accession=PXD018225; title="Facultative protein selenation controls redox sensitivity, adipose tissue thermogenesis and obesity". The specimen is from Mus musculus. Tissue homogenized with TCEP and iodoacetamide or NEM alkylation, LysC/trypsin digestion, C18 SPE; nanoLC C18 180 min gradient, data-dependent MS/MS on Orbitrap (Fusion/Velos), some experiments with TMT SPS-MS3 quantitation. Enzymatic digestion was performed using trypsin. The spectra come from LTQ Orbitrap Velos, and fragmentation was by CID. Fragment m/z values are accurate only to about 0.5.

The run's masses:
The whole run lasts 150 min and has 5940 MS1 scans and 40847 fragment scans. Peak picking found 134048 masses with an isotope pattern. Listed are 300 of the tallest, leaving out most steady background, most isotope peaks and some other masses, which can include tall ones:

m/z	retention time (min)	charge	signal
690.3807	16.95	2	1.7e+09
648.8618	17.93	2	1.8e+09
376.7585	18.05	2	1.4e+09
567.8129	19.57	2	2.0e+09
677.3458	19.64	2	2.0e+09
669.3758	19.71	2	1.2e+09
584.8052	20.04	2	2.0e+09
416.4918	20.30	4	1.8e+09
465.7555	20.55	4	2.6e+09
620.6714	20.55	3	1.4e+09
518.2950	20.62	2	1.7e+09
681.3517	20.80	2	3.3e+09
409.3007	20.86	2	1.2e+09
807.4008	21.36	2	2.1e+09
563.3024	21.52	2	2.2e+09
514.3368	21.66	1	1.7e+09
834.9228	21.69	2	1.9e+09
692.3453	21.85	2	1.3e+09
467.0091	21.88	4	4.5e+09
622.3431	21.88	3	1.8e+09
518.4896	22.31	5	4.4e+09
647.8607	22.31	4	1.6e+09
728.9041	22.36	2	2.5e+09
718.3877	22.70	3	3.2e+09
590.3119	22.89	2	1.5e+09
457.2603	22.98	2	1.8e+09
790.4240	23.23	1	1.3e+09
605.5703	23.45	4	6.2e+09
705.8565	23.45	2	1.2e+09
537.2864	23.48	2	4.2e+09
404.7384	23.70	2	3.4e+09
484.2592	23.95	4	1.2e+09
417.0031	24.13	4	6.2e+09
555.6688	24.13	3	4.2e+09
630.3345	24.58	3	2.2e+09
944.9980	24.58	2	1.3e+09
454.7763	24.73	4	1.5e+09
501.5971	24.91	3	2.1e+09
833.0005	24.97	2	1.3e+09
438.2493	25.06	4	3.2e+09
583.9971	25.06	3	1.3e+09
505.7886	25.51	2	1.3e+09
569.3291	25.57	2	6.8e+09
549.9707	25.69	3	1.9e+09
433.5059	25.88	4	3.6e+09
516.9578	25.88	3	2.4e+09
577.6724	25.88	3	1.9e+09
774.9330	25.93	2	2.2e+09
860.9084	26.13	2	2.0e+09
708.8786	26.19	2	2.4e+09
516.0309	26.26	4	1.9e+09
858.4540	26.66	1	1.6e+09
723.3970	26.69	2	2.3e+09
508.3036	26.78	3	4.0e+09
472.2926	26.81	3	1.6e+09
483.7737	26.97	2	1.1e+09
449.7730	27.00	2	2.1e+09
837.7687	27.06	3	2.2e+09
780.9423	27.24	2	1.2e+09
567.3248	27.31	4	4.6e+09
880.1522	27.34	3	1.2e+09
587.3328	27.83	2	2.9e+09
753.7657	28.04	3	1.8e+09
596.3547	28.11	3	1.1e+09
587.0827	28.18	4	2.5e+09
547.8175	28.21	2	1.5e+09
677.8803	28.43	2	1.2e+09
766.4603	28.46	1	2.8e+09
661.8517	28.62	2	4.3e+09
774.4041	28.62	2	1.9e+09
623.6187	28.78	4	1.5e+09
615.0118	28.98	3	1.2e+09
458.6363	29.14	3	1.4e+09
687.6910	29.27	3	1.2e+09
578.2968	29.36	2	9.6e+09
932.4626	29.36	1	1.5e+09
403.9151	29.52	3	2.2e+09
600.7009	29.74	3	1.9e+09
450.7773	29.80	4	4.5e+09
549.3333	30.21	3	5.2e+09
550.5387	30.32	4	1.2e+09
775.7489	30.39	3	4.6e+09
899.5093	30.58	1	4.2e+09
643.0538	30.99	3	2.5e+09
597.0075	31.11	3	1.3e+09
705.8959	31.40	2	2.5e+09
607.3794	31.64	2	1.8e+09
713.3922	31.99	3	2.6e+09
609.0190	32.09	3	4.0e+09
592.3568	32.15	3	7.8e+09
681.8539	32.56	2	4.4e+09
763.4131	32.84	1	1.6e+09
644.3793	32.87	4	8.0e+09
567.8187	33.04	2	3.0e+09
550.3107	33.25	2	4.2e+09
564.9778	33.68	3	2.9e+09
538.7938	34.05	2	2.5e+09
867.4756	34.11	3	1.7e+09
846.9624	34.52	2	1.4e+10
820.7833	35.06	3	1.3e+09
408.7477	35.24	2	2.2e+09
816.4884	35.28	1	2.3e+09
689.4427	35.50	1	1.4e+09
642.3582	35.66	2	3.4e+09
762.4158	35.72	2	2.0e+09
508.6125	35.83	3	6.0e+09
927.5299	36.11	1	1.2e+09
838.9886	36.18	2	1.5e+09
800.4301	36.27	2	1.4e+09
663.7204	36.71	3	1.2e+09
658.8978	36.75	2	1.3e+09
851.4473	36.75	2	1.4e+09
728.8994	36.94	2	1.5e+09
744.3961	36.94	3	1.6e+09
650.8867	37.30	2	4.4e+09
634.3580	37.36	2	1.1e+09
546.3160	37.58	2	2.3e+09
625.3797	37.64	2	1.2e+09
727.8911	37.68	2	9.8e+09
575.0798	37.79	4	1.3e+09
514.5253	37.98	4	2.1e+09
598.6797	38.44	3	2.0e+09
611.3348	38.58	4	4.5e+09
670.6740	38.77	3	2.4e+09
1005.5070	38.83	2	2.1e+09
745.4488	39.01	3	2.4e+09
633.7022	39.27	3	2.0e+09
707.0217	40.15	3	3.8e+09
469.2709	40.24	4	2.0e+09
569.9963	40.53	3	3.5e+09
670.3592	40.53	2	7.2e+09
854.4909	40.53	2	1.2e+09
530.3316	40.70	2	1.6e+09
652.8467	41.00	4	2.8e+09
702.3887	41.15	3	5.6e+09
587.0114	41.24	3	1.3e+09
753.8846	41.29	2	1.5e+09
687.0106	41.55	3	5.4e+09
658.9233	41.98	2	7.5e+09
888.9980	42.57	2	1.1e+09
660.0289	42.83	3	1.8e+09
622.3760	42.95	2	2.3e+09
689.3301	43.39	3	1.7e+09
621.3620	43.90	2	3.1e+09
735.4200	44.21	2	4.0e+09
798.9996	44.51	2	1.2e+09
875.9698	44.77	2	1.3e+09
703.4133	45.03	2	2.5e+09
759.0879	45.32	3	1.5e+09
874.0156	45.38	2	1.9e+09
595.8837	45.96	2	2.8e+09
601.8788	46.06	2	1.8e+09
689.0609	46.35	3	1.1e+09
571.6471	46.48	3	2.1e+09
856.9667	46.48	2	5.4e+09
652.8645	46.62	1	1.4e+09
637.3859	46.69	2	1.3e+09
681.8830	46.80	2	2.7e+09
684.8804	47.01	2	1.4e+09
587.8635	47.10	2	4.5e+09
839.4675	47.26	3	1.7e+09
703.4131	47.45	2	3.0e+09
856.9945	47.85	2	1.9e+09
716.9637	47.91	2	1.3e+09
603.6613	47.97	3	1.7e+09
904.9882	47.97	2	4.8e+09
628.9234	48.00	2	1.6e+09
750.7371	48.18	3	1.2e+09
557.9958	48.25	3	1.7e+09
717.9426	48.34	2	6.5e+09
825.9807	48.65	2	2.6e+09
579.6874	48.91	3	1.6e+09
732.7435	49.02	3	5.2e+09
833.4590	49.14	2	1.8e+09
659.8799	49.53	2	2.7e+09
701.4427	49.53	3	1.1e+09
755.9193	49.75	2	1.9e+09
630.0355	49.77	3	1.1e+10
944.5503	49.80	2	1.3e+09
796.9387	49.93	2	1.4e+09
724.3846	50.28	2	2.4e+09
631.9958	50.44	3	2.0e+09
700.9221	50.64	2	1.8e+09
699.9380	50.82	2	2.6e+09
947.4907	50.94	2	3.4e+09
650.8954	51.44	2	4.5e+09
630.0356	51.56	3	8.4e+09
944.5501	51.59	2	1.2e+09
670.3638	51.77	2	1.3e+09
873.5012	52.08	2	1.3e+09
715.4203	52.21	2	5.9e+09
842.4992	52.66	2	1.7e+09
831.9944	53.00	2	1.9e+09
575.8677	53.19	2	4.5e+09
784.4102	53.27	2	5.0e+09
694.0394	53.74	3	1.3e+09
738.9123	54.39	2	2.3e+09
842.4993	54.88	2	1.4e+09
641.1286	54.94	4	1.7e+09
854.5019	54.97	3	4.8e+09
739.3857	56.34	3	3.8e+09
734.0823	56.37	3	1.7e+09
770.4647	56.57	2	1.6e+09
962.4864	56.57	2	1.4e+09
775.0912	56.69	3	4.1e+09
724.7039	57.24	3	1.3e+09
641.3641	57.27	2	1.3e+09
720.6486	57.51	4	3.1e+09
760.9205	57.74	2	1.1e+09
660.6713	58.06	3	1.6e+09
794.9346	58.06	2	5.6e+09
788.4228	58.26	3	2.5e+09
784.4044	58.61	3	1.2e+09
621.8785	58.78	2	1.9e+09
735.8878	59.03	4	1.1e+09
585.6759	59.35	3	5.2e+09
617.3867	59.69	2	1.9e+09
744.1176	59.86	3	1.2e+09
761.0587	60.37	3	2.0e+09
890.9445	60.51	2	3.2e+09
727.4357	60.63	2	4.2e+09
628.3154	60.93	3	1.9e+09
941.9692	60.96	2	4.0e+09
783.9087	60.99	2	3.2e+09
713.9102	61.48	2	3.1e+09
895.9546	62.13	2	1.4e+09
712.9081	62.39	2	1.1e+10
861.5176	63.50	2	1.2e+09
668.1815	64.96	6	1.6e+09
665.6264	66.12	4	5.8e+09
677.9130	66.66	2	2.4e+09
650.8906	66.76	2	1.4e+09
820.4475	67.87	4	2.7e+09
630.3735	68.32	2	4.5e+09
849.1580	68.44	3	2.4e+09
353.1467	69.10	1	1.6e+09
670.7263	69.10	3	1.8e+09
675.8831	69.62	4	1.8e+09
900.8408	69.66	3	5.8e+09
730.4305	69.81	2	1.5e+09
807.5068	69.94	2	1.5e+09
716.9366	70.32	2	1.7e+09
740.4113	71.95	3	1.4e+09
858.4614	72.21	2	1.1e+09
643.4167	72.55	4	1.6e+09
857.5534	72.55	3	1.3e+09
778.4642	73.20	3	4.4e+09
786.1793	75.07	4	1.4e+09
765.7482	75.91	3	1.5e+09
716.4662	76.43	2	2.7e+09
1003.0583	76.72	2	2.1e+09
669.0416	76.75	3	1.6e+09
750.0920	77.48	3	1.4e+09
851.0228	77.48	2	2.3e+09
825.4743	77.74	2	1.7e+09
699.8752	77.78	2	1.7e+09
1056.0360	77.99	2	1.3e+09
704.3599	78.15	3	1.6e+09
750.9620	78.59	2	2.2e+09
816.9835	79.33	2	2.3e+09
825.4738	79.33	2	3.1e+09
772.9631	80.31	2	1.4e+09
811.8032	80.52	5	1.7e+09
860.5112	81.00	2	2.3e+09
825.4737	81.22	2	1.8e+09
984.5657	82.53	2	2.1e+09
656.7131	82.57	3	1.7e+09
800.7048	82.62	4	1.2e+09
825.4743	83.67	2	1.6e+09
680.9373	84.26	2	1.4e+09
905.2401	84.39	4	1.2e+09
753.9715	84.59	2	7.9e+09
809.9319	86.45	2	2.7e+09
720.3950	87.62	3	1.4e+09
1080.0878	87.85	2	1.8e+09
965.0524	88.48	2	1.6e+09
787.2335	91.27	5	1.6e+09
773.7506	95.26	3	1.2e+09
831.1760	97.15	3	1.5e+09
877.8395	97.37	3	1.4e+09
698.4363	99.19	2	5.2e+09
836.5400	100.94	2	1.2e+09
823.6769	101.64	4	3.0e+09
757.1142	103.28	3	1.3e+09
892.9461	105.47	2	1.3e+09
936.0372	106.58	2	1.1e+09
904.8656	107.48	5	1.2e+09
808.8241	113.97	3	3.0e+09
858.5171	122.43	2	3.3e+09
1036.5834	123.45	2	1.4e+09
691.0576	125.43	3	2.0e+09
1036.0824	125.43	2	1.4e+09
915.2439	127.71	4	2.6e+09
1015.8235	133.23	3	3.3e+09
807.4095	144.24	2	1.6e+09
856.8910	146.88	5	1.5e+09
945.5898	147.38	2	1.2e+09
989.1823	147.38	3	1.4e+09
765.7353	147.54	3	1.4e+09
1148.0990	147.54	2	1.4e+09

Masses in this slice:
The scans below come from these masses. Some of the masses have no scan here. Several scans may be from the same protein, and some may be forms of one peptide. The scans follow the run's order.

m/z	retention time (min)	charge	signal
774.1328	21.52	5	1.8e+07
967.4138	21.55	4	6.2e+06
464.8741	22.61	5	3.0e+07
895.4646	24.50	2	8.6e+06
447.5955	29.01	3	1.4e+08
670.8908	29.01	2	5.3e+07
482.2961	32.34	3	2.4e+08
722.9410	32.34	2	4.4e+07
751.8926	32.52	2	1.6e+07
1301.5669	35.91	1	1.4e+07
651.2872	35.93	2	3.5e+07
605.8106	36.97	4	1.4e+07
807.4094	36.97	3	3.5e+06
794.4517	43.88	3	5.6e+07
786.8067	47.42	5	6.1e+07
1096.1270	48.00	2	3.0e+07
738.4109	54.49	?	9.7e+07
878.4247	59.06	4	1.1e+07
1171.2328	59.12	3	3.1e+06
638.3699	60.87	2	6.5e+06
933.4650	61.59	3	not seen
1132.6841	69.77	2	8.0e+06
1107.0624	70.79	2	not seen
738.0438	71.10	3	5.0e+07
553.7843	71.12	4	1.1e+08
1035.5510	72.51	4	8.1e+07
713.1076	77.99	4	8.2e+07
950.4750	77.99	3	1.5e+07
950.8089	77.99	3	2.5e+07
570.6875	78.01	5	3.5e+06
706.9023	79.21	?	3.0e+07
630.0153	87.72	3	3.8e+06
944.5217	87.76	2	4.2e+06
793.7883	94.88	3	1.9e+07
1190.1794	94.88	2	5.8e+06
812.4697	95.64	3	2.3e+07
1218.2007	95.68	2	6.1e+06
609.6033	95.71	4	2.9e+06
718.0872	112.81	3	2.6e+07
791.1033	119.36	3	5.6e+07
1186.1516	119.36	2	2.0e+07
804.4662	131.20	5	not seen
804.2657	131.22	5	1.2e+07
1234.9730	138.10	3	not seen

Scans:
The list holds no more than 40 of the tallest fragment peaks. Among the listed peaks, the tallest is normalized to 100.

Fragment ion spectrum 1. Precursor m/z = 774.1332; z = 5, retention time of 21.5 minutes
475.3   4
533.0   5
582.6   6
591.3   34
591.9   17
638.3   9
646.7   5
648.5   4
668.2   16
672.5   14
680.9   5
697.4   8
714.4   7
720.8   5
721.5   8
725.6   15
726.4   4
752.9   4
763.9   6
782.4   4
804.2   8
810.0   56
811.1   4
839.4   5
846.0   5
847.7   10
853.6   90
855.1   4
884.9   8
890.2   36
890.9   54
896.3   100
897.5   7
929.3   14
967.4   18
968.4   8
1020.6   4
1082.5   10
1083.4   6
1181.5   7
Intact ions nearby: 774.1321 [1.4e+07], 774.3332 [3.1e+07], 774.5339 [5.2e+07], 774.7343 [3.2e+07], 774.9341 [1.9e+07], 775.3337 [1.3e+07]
Likeliest peptide: [+229.1629]-NMYSGGENVQMNGDTPHDGGHGGGGHGDC[+125.0477]EELQR, high, 90%
Source protein: Electrogenic sodium bicarbonate cotransporter 1 (Slc4a4, O88343)
Fragment ions: 475.3 b2; 591.3 b9++; 638.3 b3; 697.4 a4; 782.4 b5; 810.0 y23+++ or b21+++; 839.4 b6; 846.0 y16++; 853.6 y24+++; 896.3 y25+++; 929.3 y26+++; 967.4 y27+++; 1020.6 y19++; 1082.5 b8; 1083.4 b8 isotope; 1181.5 b9

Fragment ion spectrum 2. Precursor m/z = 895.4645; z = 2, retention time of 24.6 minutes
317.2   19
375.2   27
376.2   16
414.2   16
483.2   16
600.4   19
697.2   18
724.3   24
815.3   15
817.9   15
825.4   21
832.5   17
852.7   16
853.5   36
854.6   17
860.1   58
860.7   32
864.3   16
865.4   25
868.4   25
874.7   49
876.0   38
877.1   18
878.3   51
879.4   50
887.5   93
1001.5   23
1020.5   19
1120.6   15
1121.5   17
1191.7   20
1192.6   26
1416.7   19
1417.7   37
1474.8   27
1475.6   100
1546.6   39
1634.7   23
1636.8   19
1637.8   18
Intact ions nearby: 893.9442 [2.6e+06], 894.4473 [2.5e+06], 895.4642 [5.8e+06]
Likeliest peptide: [+229.1629]-SPGEATAGVSTLDEAR, moderate, 70% or [+229.1629]-SGSHRAPPPGSHSMR, very low, 5%
Source protein: Lysine-specific demethylase 4B (Kdm4b, Q91VY5), if the peptide is right
Fragment ions for the leading candidate: 317.2 b1; 375.2 y3; 414.2 b2; 600.4 b4; 825.4 b7-H2O; 1001.5 y10-NH3

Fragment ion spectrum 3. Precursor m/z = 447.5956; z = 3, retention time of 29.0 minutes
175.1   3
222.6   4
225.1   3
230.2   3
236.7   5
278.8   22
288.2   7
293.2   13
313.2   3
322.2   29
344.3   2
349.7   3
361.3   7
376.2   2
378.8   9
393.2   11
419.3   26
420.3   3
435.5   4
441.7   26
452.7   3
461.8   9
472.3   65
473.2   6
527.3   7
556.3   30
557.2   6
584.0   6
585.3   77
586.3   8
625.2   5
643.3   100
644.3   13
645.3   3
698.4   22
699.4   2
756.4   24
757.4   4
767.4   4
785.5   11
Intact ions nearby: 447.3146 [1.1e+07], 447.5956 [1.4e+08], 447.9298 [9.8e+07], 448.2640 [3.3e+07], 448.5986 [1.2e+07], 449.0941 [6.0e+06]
Likeliest peptide: [+229.1629]-NQLISHMLR, very high, 99%
Source protein: Palmitoyltransferase ZDHHC13 (Zdhhc13, Q9CWU2)
Fragment ions: 175.1 y1; 278.8 y4++; 288.2 y2; 293.2 b3++; 313.2 y5-H2O++; 322.2 y5++; 344.3 b1; 349.7 b4++; 378.8 y6++; 393.2 b5++; 419.3 y3; 420.3 y3 isotope; 441.7 parent-H2O+++; 452.7 b6-H2O++; 461.8 b6++; 472.3 b2; 473.2 b2 isotope; 527.3 b7++; 556.3 y4; 584.0 b8++; 585.3 b3; 586.3 b3 isotope; 643.3 y5; 644.3 y5 isotope; 698.4 b4; 699.4 b4 isotope; 756.4 y6; 757.4 y6 isotope; 767.4 b5-H2O; 785.5 b5

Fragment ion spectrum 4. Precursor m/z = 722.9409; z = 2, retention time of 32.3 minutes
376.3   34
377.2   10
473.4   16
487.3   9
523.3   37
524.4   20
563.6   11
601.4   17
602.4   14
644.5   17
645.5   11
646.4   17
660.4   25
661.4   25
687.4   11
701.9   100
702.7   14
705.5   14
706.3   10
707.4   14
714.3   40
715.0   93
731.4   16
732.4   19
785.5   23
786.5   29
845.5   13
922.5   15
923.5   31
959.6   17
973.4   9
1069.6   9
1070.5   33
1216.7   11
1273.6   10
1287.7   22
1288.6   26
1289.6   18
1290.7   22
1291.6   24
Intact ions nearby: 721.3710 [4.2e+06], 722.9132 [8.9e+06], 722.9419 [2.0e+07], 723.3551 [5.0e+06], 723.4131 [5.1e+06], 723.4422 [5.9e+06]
Likeliest peptide: [+229.1629]-SGLNIAHFK[+229.1629], very high, 99%
Source protein: Lanosterol 14-alpha demethylase (Cyp51a1, Q8K0C4)
Fragment ions: 376.3 y1; 377.2 y1 isotope; 487.3 b3; 523.3 y2; 601.4 b4; 660.4 y3; 731.4 y4; 785.5 b6; 922.5 b7; 1069.6 b8

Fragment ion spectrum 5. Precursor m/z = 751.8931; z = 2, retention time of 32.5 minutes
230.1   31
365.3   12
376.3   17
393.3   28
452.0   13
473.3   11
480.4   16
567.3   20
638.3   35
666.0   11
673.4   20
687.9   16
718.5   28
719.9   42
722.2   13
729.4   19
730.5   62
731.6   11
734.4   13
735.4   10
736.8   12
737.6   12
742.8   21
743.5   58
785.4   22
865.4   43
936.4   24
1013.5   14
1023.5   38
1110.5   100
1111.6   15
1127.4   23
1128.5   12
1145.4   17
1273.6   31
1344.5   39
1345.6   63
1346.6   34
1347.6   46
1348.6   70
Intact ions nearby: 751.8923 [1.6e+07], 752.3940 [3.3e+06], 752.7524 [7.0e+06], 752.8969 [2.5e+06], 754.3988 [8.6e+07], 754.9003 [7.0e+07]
Likeliest peptide: [+229.1629]-YSSAFC[+125.0477]NK[+229.1629], very high, 99%
Source protein: Dolichyl-diphosphooligosaccharide--protein glycosyltransferase subunit TUSC3 (Tusc3, Q8BTV1)
Fragment ions: 365.3 a1; 376.3 y1; 393.3 b1; 473.3 y2-NH3; 480.4 b2; 567.3 b3; 638.3 b4; 718.5 y3; 742.8 parent-H2O++; 785.4 b5; 865.4 y4; 936.4 y5; 1013.5 b6; 1023.5 y6; 1110.5 y7; 1111.6 y7 isotope; 1127.4 b7; 1128.5 b7 isotope

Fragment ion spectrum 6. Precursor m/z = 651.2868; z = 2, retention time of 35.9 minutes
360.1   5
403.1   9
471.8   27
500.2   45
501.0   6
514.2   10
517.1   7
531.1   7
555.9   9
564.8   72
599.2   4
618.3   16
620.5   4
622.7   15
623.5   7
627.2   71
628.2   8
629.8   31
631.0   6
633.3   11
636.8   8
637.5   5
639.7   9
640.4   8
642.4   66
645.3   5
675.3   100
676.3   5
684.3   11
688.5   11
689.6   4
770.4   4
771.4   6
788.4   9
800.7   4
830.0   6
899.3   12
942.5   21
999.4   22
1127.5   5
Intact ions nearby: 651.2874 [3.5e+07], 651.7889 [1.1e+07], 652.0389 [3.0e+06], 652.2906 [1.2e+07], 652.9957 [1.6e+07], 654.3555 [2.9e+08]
Likeliest peptide: [+42.0106]-MEGPGLGSQC[+125.0477]R, very high, 99%
Source protein: Palmitoyltransferase ZDHHC13 (Zdhhc13, Q9CWU2)
Fragment ions: 360.1 b3; 403.1 y2; 471.8 y8++; 500.2 y9++; 514.2 b5; 531.1 y3; 555.9 y10-H2O++; 564.8 y10++; 599.2 a6; 618.3 y4; 627.2 b6; 628.2 b6 isotope; 642.4 parent-H2O++; 675.3 y5; 676.3 y5 isotope; 684.3 b7; 770.4 y6-H2O; 788.4 y6; 899.3 b9; 942.5 y8; 999.4 y9; 1127.5 b10

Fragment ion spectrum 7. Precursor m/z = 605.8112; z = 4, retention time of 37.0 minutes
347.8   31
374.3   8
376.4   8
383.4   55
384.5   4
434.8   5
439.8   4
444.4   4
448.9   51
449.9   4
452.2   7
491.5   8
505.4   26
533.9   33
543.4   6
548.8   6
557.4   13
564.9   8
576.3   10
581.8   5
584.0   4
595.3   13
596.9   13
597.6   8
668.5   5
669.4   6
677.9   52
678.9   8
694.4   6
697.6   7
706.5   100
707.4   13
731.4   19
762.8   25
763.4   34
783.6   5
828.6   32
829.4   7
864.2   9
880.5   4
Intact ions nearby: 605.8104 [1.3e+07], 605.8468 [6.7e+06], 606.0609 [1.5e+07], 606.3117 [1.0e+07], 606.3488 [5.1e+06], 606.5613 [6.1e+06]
Likeliest peptide: [+229.1629]-VLDHAMIGPEGTDNC[+125.0477]HK[+229.1629], very high, 99%
Source protein: Beta-catenin-like protein 1 (Ctnnbl1, Q9CWL8)
Fragment ions: 347.8 b4++; 376.4 y1; 383.4 b5++; 448.9 b6++; 505.4 b7++; 533.9 b8++; 557.4 b3; 564.9 y7++; 576.3 y13+++; 677.9 y9++; 694.4 b4; 706.5 y10++; 762.8 y11++; 783.6 b13++; 828.6 y12++; 864.2 y13++

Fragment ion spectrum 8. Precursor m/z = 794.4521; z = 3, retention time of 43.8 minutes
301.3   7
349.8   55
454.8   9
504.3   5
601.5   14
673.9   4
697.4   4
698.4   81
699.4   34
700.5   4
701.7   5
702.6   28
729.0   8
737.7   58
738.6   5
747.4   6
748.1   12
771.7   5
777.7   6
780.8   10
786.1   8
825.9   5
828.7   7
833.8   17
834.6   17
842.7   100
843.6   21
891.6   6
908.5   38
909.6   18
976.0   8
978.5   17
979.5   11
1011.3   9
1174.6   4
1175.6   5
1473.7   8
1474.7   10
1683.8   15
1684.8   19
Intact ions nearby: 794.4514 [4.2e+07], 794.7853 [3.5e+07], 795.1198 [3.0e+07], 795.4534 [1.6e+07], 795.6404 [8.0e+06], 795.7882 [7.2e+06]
Likeliest peptide: NFVAPHLAQPVGNQPLPPGAK[+229.1629], high, 90%
Source protein: FAST kinase domain-containing protein 4 (Tbrg4, Q91YM4)
Fragment ions: 301.3 y4++; 349.8 y5++; 454.8 y7++; 504.3 y3; 601.5 y4; 698.4 y5; 699.4 y5 isotope; 702.6 y12++; 737.7 b14++; 786.1 b15++; 833.8 b16-H2O++ or b16-NH3++; 842.7 b16++; 908.5 y7; 909.6 y7 isotope; 976.0 y17++; 978.5 b9; 979.5 b9 isotope; 1011.3 y18++; 1174.6 b11; 1473.7 b14; 1683.8 b16; 1684.8 b16 isotope

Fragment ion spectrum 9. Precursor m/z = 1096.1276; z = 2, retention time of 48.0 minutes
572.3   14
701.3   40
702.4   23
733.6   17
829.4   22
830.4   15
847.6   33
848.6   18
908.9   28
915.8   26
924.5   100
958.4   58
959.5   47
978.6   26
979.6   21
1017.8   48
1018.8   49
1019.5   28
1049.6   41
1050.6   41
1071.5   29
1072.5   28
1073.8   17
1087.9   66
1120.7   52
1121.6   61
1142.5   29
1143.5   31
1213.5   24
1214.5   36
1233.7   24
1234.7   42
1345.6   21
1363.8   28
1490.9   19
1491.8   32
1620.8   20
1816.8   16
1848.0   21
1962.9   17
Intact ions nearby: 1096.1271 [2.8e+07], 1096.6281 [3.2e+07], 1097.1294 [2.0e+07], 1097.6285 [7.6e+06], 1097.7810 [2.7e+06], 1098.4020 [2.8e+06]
Likeliest peptide: [+229.1629]-DNLEQEIAAMNK[+229.1629]K[+229.1629], very high, 99%
Source protein: Mitofusin-2 (Mfn2, Q80U63)
Fragment ions: 572.3 b3; 701.3 b4; 702.4 b4 isotope; 733.6 y2; 829.4 b5; 847.6 y3; 848.6 y3 isotope; 908.9 b12++; 924.5 y12++; 958.4 b6; 978.6 y4; 979.6 y4 isotope; 1049.6 y5; 1071.5 b7; 1087.9 parent-NH3++; 1120.7 y6; 1142.5 b8; 1213.5 b9; 1233.7 y7; 1490.9 y9

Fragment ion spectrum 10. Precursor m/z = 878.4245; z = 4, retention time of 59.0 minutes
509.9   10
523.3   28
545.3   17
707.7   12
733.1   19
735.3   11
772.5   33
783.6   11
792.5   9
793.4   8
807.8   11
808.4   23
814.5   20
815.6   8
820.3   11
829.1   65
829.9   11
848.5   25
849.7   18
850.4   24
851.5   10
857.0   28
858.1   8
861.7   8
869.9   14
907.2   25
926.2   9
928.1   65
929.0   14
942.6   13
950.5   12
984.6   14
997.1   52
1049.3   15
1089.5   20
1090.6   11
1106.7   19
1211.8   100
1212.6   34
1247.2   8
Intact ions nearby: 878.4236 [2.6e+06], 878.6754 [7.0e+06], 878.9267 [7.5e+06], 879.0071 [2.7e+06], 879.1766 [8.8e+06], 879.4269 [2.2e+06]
Likeliest peptide: [+229.1629]-HGVPDGPEAPLDELVGAYPNYNEEEEERR, high, 90%
Source protein: Protein unc-93 homolog B1 (Unc93b1, Q8VCW4)
Fragment ions: 509.9 b8++; 523.3 b3; 545.3 b9++; 733.1 y11++; 735.3 b5; 772.5 b13++; 792.5 b6; 814.5 y12++; 829.1 b14++; 861.7 a7; 907.2 b16++ or y23+++; 926.2 y24+++; 928.1 y15++; 942.6 b17++; 984.6 y16++; 997.1 y26+++; 1089.5 b9; 1106.7 y18++; 1211.8 y20++; 1247.2 y21++

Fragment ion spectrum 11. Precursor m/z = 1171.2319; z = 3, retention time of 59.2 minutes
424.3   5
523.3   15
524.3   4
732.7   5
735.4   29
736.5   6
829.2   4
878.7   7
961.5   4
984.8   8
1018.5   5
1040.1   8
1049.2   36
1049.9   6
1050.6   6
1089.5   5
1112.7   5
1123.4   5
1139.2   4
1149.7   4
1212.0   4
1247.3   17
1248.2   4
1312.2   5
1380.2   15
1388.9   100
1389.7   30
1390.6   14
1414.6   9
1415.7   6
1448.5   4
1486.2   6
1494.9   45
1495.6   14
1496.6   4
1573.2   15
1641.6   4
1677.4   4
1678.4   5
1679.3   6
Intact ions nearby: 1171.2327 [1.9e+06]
Likeliest peptide: [+229.1629]-HGVPDGPEAPLDELVGAYPNYNEEEEERR at M+1, low, 55% or [+229.1629]-HGVPDGPEAPLDELVGAYPNYN[+0.9840]EEEEERR, very low, 20% or [+229.1629]-HGVPDGPEAPLDELVGAYPN[+0.9840]YNEEEEERR, very low, 15%
Source protein: Protein unc-93 homolog B1 (Unc93b1, Q8VCW4)
Fragment ions for the leading candidate: 523.3 b3; 524.3 b3 isotope; 735.4 b5; 736.5 b5 isotope; 984.8 y16++; 1018.5 b8; 1040.1 y17-H2O++; 1049.2 y17++; 1089.5 b9; 1247.3 y21++; 1388.9 y24++; 1414.6 b12; 1415.7 b12 isotope; 1494.9 y26++; 1573.2 y28++

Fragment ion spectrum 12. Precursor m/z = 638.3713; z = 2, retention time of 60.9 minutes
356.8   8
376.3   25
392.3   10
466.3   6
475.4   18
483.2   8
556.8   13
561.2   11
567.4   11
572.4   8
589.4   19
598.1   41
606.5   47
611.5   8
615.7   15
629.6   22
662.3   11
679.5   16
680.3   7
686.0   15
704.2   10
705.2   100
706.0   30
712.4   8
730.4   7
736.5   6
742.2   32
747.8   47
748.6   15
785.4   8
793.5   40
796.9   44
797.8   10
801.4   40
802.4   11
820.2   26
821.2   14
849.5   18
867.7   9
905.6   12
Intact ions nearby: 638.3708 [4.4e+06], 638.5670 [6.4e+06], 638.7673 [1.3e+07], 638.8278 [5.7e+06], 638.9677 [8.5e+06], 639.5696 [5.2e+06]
Likeliest peptide: [+229.1629]-DIGGDNVK[+229.1629], low, 55% or [+229.1629]-DIDNNVK[+229.1629], very low, 10%
Source protein: Hephaestin (Heph, Q9Z0Z4), if the peptide is right
Fragment ions for the leading candidate: 376.3 y1; 466.3 y7++; 475.4 y2; 572.4 b4; 589.4 y3; 629.6 parent-H2O++; 704.2 y4; 801.4 b6; 802.4 b6 isotope

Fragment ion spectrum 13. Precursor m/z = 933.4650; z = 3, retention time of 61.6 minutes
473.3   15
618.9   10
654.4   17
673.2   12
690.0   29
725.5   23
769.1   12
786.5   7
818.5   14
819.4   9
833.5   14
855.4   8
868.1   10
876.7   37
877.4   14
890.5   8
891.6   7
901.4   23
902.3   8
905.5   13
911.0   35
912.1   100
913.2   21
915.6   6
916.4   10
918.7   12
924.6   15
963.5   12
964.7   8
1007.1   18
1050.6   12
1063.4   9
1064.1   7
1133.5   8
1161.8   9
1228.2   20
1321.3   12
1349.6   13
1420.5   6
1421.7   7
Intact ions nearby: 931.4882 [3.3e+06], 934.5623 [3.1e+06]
Likeliest peptide: unassigned

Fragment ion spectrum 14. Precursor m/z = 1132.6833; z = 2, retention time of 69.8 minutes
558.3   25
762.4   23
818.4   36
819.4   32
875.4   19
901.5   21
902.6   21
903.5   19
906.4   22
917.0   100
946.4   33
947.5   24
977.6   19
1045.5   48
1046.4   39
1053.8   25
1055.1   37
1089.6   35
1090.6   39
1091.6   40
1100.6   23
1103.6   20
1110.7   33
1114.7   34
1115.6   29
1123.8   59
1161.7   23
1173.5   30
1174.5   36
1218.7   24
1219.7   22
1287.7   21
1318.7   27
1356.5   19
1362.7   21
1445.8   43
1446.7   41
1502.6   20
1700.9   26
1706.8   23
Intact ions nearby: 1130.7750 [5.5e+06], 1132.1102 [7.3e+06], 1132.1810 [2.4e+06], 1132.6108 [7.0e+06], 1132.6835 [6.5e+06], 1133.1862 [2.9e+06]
Likeliest peptide: [+229.1629]-SDLK[+229.1629]AEALASAIASTK[+229.1629] at M+1, high, 90%
Source protein: Armadillo repeat-containing protein 1 (Armc1, Q9D7A8)
Fragment ions: 902.6 b4; 906.4 y7; 917.0 y14++; 977.6 y8; 1090.6 y9; 1161.7 y10; 1173.5 b7; 1700.9 y13-H2O

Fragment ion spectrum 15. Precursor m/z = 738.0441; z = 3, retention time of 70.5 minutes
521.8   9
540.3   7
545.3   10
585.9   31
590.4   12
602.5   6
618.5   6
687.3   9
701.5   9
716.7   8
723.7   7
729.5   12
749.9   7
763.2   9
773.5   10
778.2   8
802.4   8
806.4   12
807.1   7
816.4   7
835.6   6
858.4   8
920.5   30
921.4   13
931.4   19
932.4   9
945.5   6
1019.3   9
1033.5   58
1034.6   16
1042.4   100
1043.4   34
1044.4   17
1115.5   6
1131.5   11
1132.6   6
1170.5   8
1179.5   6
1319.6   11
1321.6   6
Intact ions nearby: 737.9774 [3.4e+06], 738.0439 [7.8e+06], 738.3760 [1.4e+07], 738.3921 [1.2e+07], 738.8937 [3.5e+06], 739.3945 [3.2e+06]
Likeliest peptide: [+229.1629]-EELTAFLHPEEFPHMR, very high, 99%
Source protein: Reticulocalbin-3 (Rcn3, Q8BH97)
Fragment ions: 521.8 y8++; 540.3 y4; 585.9 b8++; 590.4 y9++; 687.3 y5; 763.2 b11++; 773.5 b5; 806.4 y13++; 816.4 y6; 920.5 b6; 921.4 b6 isotope; 1019.3 b15++; 1033.5 b7; 1034.6 b7 isotope; 1042.4 y8; 1043.4 y8 isotope; 1170.5 b8; 1179.5 y9

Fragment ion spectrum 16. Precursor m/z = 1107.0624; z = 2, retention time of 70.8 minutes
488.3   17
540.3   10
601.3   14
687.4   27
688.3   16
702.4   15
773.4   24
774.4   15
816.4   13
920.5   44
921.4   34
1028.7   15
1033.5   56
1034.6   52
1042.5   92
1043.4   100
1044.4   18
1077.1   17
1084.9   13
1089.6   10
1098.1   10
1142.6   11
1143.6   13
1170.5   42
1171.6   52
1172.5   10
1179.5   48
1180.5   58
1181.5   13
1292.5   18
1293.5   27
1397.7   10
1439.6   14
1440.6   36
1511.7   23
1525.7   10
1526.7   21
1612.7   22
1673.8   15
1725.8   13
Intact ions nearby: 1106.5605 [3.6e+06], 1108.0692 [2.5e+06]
Likeliest peptide: [+229.1629]-EELTAFLHPEEFPHMR at M+1, very high, 99%
Source protein: Reticulocalbin-3 (Rcn3, Q8BH97)
Fragment ions: 488.3 b2; 540.3 y4; 601.3 b3; 687.4 y5; 702.4 b4; 773.4 b5; 774.4 b5 isotope; 816.4 y6; 920.5 b6; 1033.5 b7; 1042.5 y8; 1142.6 a8; 1170.5 b8; 1179.5 y9; 1292.5 y10; 1439.6 y11; 1525.7 b11

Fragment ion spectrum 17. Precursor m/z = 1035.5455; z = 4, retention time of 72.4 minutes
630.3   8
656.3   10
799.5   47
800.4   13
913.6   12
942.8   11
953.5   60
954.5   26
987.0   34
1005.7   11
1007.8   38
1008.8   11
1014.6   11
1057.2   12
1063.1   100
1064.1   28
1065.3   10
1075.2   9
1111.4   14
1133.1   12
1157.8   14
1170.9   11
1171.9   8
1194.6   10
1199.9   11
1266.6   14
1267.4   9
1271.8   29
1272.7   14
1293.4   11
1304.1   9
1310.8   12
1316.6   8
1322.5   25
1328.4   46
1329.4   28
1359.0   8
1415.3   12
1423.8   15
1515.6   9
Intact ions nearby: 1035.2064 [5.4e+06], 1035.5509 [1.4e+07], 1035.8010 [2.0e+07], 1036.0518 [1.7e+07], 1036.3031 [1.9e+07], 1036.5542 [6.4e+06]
Likeliest peptide: [+229.1629]-ISENYSDK[+229.1629]SDVENADESSSSILK[+229.1629]PLISPAAER, very high, 99%
Source protein: Electrogenic sodium bicarbonate cotransporter 1 (Slc4a4, O88343)
Fragment ions: 630.3 y6; 656.3 b4-NH3 or y10++; 799.5 b10++; 913.6 b12++; 942.8 y16++; 953.5 y9; 954.5 y9 isotope; 1007.8 y17++; 1063.1 b23+++; 1133.1 b25+++; 1157.8 y20++; 1170.9 b26+++; 1194.6 y29+++; 1199.9 b27+++; 1266.6 y31+++; 1271.8 y22++; 1310.8 y10; 1322.5 b31+++; 1359.0 b21++; 1415.3 b22++; 1423.8 y11

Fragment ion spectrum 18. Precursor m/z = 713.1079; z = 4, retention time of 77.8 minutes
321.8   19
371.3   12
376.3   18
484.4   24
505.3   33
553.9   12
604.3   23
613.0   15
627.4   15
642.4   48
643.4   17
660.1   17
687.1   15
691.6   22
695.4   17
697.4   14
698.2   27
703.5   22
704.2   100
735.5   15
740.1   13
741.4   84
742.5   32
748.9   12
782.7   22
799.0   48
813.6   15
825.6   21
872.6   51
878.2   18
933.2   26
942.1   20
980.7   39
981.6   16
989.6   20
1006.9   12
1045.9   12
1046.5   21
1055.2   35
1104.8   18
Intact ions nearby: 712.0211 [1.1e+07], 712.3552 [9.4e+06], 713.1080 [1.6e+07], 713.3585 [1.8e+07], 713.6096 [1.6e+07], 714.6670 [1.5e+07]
Likeliest peptide: [+229.1629]-LNFHPEQEEDQFFSMVHEK[+229.1629], very high, 99%
Source protein: FAST kinase domain-containing protein 4 (Tbrg4, Q91YM4)
Fragment ions: 321.8 y3++; 371.3 b4++ or y4++; 376.3 y1; 484.4 b6++; 505.3 y2; 553.9 y7++; 604.3 b3; 613.0 b8++; 627.4 y8++; 642.4 y3; 643.4 y3 isotope; 691.6 y9++; 741.4 y4 or b4; 748.9 y10++; 799.0 b11++; 813.6 y11++; 825.6 b18+++; 872.6 b12++ or y5; 878.2 y12++; 942.1 y13++; 980.7 b14-H2O++; 989.6 b14++; 1006.9 y14++; 1055.2 y15++ or b15++; 1104.8 b16++

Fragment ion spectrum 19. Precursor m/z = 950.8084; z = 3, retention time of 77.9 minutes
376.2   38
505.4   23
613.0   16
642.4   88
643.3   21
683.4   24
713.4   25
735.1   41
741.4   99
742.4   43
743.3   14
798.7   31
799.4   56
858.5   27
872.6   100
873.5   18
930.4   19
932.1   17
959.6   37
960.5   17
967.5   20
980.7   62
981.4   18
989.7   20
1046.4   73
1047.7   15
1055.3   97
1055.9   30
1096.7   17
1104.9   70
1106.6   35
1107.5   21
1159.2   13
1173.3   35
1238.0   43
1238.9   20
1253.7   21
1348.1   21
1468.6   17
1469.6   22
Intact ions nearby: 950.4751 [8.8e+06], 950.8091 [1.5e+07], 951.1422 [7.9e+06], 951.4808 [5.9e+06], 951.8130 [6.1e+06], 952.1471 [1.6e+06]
Likeliest peptide: [+229.1629]-LNFHPEQEEDQFFSMVHEK[+229.1629] at M+1, low, 60% or [+229.1629]-LN[+0.9840]FHPEQEEDQFFSMVHEK[+229.1629], very low, 35%
Source protein: FAST kinase domain-containing protein 4 (Tbrg4, Q91YM4)
Fragment ions for the leading candidate: 376.2 y1; 505.4 y2; 613.0 b8++; 642.4 y3; 643.3 y3 isotope; 713.4 a4; 735.1 b10++; 741.4 y4 or b4; 798.7 b11++ or y17+++; 872.6 y5 or b12++; 959.6 y6; 960.5 y6 isotope; 967.5 b6; 980.7 b14-H2O++; 989.7 b14++; 1055.3 y15++ or b15++; 1104.9 b16++; 1106.6 y7; 1107.5 y7 isotope; 1173.3 b17++; 1238.0 b18++; 1253.7 y8; 1468.6 b10

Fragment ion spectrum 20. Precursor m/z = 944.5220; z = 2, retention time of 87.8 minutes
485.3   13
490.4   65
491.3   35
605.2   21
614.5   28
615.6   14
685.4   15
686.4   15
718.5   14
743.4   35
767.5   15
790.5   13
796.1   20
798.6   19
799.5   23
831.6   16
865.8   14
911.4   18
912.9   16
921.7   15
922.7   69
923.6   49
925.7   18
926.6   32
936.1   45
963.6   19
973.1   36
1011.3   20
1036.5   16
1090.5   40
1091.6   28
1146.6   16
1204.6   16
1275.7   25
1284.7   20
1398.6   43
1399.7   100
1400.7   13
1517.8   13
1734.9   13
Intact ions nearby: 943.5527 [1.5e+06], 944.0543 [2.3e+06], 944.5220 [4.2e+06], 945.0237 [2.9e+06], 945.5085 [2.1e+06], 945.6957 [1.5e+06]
Likeliest peptide: [+229.1629]-AALEALGSC[+125.0477]LN[+0.9840]NK[+229.1629], very high, 98%
Source protein: Serine hydroxymethyltransferase, mitochondrial (Shmt2, Q9CZN7)
Fragment ions: 485.3 b3; 490.4 y2; 605.2 y3; 614.5 b4; 615.6 b4 isotope; 685.4 b5; 718.5 y4; 798.6 b6; 1090.5 y7; 1091.6 y7 isotope; 1398.6 b11

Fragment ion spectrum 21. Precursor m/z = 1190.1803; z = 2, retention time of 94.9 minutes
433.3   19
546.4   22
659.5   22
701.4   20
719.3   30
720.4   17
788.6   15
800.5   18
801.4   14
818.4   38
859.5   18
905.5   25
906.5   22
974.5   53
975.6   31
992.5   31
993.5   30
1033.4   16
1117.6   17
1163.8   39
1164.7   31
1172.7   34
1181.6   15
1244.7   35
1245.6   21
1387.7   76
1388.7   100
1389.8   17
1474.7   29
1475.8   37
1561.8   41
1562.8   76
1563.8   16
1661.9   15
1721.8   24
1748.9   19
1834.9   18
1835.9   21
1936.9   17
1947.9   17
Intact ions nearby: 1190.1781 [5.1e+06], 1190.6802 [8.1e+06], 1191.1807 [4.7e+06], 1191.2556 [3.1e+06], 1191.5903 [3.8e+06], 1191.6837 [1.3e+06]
Likeliest peptide: [+229.1629]-TLTSSVSSPSSGSLAELLGK[+229.1629], very high, 99%
Source protein: FAST kinase domain-containing protein 4 (Tbrg4, Q91YM4)
Fragment ions: 433.3 y2; 546.4 y3; 659.5 y4; 701.4 b5-H2O; 719.3 b5; 720.4 b5 isotope; 788.6 y5; 800.5 b6-H2O; 818.4 b6; 859.5 y6; 905.5 b7; 974.5 b8-H2O; 975.6 b8-H2O isotope; 992.5 b8; 1387.7 y12; 1474.7 y13; 1561.8 y14; 1834.9 y17; 1835.9 y17 isotope

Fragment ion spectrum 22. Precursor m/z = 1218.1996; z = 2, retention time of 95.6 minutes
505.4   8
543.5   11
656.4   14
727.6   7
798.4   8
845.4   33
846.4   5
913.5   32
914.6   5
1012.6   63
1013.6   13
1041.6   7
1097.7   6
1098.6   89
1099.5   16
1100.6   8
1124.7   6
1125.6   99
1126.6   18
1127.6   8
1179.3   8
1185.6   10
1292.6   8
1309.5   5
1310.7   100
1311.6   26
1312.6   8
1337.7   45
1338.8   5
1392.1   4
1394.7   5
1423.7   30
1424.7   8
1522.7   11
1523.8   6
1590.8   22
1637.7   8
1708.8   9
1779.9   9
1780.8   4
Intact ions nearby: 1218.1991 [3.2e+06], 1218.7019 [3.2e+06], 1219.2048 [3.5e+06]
Likeliest peptide: [+229.1629]-TVLIAADVLPDGPVPQDEK[+229.1629], very high, 99%
Source protein: Coiled-coil domain-containing protein 134 (Ccdc134, Q8C7V8)
Fragment ions: 505.4 y2; 543.5 b3; 656.4 b4; 727.6 b5; 798.4 b6; 845.4 y5; 846.4 y5 isotope; 913.5 b7; 914.6 b7 isotope; 1012.6 b8; 1013.6 b8 isotope; 1041.6 y7; 1097.7 a9; 1098.6 y8; 1099.5 y8 isotope; 1125.6 b9; 1126.6 b9 isotope; 1292.6 y10-H2O; 1310.7 y10; 1311.6 y10 isotope; 1337.7 b11; 1338.8 b11 isotope; 1394.7 b12; 1423.7 y11; 1424.7 y11 isotope; 1522.7 y12; 1523.8 y12 isotope; 1590.8 b14; 1637.7 y13; 1708.8 y14; 1779.9 y15; 1780.8 y15 isotope

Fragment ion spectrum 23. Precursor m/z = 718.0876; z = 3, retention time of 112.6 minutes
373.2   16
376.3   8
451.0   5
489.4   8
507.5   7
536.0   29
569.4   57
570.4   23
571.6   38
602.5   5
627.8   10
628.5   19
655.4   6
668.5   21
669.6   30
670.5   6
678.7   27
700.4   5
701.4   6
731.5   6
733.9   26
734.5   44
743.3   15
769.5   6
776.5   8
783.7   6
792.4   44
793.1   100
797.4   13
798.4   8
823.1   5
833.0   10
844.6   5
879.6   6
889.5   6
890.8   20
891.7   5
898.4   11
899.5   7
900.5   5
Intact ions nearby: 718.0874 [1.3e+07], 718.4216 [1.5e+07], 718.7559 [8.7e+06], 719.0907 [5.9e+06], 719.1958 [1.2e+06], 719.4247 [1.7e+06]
Likeliest peptide: [+229.1629]-LQQAVMLGALTEVPVPTR, very high, 99%
Source protein: Electrogenic sodium bicarbonate cotransporter 1 (Slc4a4, O88343)
Fragment ions: 373.2 y3; 536.0 b8++; 569.4 y5; 571.6 b9++; 627.8 b10++; 668.5 y6; 669.6 b11-H2O++; 678.7 b11++; 743.3 b12++; 769.5 b5; 792.4 b13++; 797.4 y7; 798.4 y7 isotope; 890.8 b15++; 898.4 y8; 899.5 y8 isotope; 900.5 b6

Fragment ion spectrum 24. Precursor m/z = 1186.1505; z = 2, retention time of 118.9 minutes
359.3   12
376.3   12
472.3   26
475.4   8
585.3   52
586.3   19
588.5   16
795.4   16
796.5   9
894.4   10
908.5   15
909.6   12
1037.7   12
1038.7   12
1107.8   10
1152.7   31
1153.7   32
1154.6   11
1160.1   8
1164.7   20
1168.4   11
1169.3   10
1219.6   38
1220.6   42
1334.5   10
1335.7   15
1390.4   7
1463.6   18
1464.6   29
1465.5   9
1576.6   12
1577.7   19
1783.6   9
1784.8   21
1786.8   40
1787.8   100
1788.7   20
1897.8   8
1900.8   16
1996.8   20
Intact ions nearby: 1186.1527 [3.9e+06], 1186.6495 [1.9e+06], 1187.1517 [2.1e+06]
Likeliest peptide: [+229.1629]-EILPLIEDSSNC[+125.0477]DIVK[+229.1629], very high, 99%
Source protein: Palmitoyltransferase ZDHHC13 (Zdhhc13, Q9CWU2)
Fragment ions: 359.3 b1 or y1-NH3; 376.3 y1; 472.3 b2; 475.4 y2; 585.3 b3; 586.3 b3 isotope; 588.5 y3; 795.4 b5; 796.5 b5 isotope; 894.4 y13++; 908.5 b6; 1037.7 b7; 1152.7 b8; 1219.6 y8; 1334.5 y9; 1463.6 y10; 1576.6 y11; 1786.8 y13

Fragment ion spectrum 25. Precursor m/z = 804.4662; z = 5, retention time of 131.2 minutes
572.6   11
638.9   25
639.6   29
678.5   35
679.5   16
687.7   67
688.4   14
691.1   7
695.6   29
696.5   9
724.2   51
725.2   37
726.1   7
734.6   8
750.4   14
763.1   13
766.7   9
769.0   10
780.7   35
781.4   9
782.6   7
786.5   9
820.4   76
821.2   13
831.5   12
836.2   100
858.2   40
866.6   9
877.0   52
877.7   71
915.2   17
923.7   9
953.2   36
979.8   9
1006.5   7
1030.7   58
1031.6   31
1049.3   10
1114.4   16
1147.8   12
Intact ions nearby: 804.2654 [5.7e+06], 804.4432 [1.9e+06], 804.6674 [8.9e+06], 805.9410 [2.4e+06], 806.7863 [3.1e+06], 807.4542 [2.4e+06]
Likeliest peptide: [+229.1629]-LHVVPVESADLGIGDLIPVDVNHLNIC[+125.0477]K[+229.1629]PK[+229.1629] at M+1, high, 85%
Source protein: Protein SERAC1 (Serac1, Q3U213)
Fragment ions: 638.9 b10++; 678.5 b4; 679.5 b4 isotope; 695.6 b11++; 724.2 b12++; 763.1 y15+++; 780.7 b13++; 820.4 y17+++; 858.2 y18+++; 866.6 b15++; 877.0 y19+++; 953.2 y21+++; 979.8 b17++; 1030.7 y13++

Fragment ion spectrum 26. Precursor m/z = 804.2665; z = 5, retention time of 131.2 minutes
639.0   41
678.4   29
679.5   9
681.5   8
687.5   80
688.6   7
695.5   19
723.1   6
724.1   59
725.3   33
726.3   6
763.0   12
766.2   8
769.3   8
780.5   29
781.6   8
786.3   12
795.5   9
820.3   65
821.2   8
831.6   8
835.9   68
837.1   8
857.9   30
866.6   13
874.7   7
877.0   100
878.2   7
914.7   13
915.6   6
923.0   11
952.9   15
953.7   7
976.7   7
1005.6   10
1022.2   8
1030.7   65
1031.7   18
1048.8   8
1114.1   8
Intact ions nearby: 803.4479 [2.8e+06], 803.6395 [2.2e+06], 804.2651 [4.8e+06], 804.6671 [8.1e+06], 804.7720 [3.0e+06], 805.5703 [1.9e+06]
Likeliest peptide: [+229.1629]-LHVVPVESADLGIGDLIPVDVNHLNIC[+125.0477]K[+229.1629]PK[+229.1629], high, 90%
Source protein: Protein SERAC1 (Serac1, Q3U213)
Fragment ions: 639.0 b10++; 678.4 b4; 679.5 b4 isotope; 695.5 b11++; 724.1 b12++; 763.0 y15+++; 780.5 b13++; 820.3 y17+++; 857.9 y18+++ or b15-H2O++; 866.6 b15++; 874.7 b6; 877.0 y19+++; 923.0 b16++; 976.7 y22+++; 1030.7 y13++; 1048.8 y24+++; 1114.1 y26+++

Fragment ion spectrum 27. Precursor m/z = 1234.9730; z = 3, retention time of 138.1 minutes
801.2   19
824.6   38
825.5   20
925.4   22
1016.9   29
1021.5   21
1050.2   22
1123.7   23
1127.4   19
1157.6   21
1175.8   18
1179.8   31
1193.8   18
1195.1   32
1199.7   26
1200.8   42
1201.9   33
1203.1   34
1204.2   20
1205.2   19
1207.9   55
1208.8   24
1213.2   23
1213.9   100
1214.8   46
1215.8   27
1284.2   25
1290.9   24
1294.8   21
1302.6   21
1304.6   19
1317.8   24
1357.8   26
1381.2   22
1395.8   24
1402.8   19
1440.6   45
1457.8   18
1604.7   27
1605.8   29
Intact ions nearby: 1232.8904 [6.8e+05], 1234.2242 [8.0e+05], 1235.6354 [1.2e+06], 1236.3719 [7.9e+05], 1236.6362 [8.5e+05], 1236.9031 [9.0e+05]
Likeliest peptide: [+229.1629]-LYEFDLINGYFPTVNYTTM[+15.9949]IHTPENPVIR, high, 90%
Source protein: Lanosterol 14-alpha demethylase (Cyp51a1, Q8K0C4)
Fragment ions: 824.6 y7; 825.5 y7 isotope; 925.4 y8; 1050.2 y18++; 1123.7 b7 or y19++; 1157.6 y10-H2O; 1175.8 y10; 1290.9 y22++; 1294.8 b9; 1304.6 y11-H2O; 1440.6 b22++; 1457.8 b10; 1604.7 b11; 1605.8 b11 isotope

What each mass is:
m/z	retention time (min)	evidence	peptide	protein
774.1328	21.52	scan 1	[+229.1629]-NMYSGGENVQMNGDTPHDGGHGGGGHGDC[+125.0477]EELQR	Slc4a4
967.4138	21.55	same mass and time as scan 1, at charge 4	[+229.1629]-NMYSGGENVQMNGDTPHDGGHGGGGHGDC[+125.0477]EELQR	Slc4a4
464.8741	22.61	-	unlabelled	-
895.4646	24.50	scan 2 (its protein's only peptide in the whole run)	[+229.1629]-SPGEATAGVSTLDEAR (uncertain)	Kdm4b, if the peptide is right (rests on one peptide)
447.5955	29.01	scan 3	[+229.1629]-NQLISHMLR	Zdhhc13
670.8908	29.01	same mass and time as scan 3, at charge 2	[+229.1629]-NQLISHMLR	Zdhhc13
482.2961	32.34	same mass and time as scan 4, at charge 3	[+229.1629]-SGLNIAHFK[+229.1629]	Cyp51a1
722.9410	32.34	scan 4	[+229.1629]-SGLNIAHFK[+229.1629]	Cyp51a1
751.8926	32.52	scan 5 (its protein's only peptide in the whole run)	[+229.1629]-YSSAFC[+125.0477]NK[+229.1629]	Tusc3 (rests on one peptide)
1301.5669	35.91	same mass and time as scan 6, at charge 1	[+42.0106]-MEGPGLGSQC[+125.0477]R	Zdhhc13
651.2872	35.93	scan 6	[+42.0106]-MEGPGLGSQC[+125.0477]R	Zdhhc13
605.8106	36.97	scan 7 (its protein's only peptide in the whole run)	[+229.1629]-VLDHAMIGPEGTDNC[+125.0477]HK[+229.1629]	Ctnnbl1 (rests on one peptide)
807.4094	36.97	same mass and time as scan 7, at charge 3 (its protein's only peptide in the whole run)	[+229.1629]-VLDHAMIGPEGTDNC[+125.0477]HK[+229.1629]	Ctnnbl1 (rests on one peptide)
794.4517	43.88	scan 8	NFVAPHLAQPVGNQPLPPGAK[+229.1629]	Tbrg4
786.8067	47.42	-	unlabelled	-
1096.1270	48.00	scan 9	[+229.1629]-DNLEQEIAAMNK[+229.1629]K[+229.1629]	Mfn2
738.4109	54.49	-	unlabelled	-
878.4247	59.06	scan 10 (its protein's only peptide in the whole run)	[+229.1629]-HGVPDGPEAPLDELVGAYPNYNEEEEERR	Unc93b1 (rests on one peptide)
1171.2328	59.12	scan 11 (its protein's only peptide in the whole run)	[+229.1629]-HGVPDGPEAPLDELVGAYPNYNEEEEERR at M+1 (uncertain)	Unc93b1 (rests on one peptide)
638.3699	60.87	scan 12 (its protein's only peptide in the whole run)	[+229.1629]-DIGGDNVK[+229.1629] (uncertain)	Heph, if the peptide is right (rests on one peptide)
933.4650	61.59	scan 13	unlabelled	-
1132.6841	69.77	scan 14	[+229.1629]-SDLK[+229.1629]AEALASAIASTK[+229.1629] at M+1	Armc1
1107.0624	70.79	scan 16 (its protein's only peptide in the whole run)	[+229.1629]-EELTAFLHPEEFPHMR at M+1	Rcn3 (rests on one peptide)
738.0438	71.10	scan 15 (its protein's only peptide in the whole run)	[+229.1629]-EELTAFLHPEEFPHMR	Rcn3 (rests on one peptide)
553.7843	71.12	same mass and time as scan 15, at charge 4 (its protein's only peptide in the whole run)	[+229.1629]-EELTAFLHPEEFPHMR	Rcn3 (rests on one peptide)
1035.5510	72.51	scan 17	[+229.1629]-ISENYSDK[+229.1629]SDVENADESSSSILK[+229.1629]PLISPAAER	Slc4a4
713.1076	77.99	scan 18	[+229.1629]-LNFHPEQEEDQFFSMVHEK[+229.1629]	Tbrg4
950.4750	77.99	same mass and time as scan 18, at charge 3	[+229.1629]-LNFHPEQEEDQFFSMVHEK[+229.1629]	Tbrg4
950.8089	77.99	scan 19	[+229.1629]-LNFHPEQEEDQFFSMVHEK[+229.1629] at M+1 (uncertain)	Tbrg4
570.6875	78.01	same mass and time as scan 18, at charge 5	[+229.1629]-LNFHPEQEEDQFFSMVHEK[+229.1629]	Tbrg4
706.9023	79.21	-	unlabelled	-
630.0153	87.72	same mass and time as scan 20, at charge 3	[+229.1629]-AALEALGSC[+125.0477]LN[+0.9840]NK[+229.1629]	Shmt2
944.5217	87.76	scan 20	[+229.1629]-AALEALGSC[+125.0477]LN[+0.9840]NK[+229.1629]	Shmt2
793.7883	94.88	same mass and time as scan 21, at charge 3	[+229.1629]-TLTSSVSSPSSGSLAELLGK[+229.1629]	Tbrg4
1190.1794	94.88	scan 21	[+229.1629]-TLTSSVSSPSSGSLAELLGK[+229.1629]	Tbrg4
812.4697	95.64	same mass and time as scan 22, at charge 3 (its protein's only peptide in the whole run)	[+229.1629]-TVLIAADVLPDGPVPQDEK[+229.1629]	Ccdc134 (rests on one peptide)
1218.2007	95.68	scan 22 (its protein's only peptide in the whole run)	[+229.1629]-TVLIAADVLPDGPVPQDEK[+229.1629]	Ccdc134 (rests on one peptide)
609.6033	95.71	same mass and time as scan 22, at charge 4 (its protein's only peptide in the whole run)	[+229.1629]-TVLIAADVLPDGPVPQDEK[+229.1629]	Ccdc134 (rests on one peptide)
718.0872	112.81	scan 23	[+229.1629]-LQQAVMLGALTEVPVPTR	Slc4a4
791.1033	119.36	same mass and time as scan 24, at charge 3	[+229.1629]-EILPLIEDSSNC[+125.0477]DIVK[+229.1629]	Zdhhc13
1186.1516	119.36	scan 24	[+229.1629]-EILPLIEDSSNC[+125.0477]DIVK[+229.1629]	Zdhhc13
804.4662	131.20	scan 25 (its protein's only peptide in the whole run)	[+229.1629]-LHVVPVESADLGIGDLIPVDVNHLNIC[+125.0477]K[+229.1629]PK[+229.1629] at M+1	Serac1 (rests on one peptide)
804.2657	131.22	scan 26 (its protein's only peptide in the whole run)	[+229.1629]-LHVVPVESADLGIGDLIPVDVNHLNIC[+125.0477]K[+229.1629]PK[+229.1629]	Serac1 (rests on one peptide)
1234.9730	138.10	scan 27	[+229.1629]-LYEFDLINGYFPTVNYTTM[+15.9949]IHTPENPVIR	Cyp51a1

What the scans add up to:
- Scans 1, 17 and 23: 3 peptides of Electrogenic sodium bicarbonate cotransporter 1 (Slc4a4, O88343). These scans cover residues 60-91, 305-322 and 405-438 of its 1079 residues.
- Scans 3, 6 and 24: 3 peptides of Palmitoyltransferase ZDHHC13 (Zdhhc13, Q9CWU2). These scans cover residues 1-11, 40-55 and 262-270 of its 622 residues.
- Scans 4 and 27: 2 peptides of Lanosterol 14-alpha demethylase (Cyp51a1, Q8K0C4). These scans cover residues 161-169 and 469-497 of its 503 residues.
- Scans 8, 18, 19 and 21: 3 peptides of FAST kinase domain-containing protein 4 (Tbrg4, Q91YM4). These scans cover residues 38-57, 377-395 and 538-558 of its 630 residues.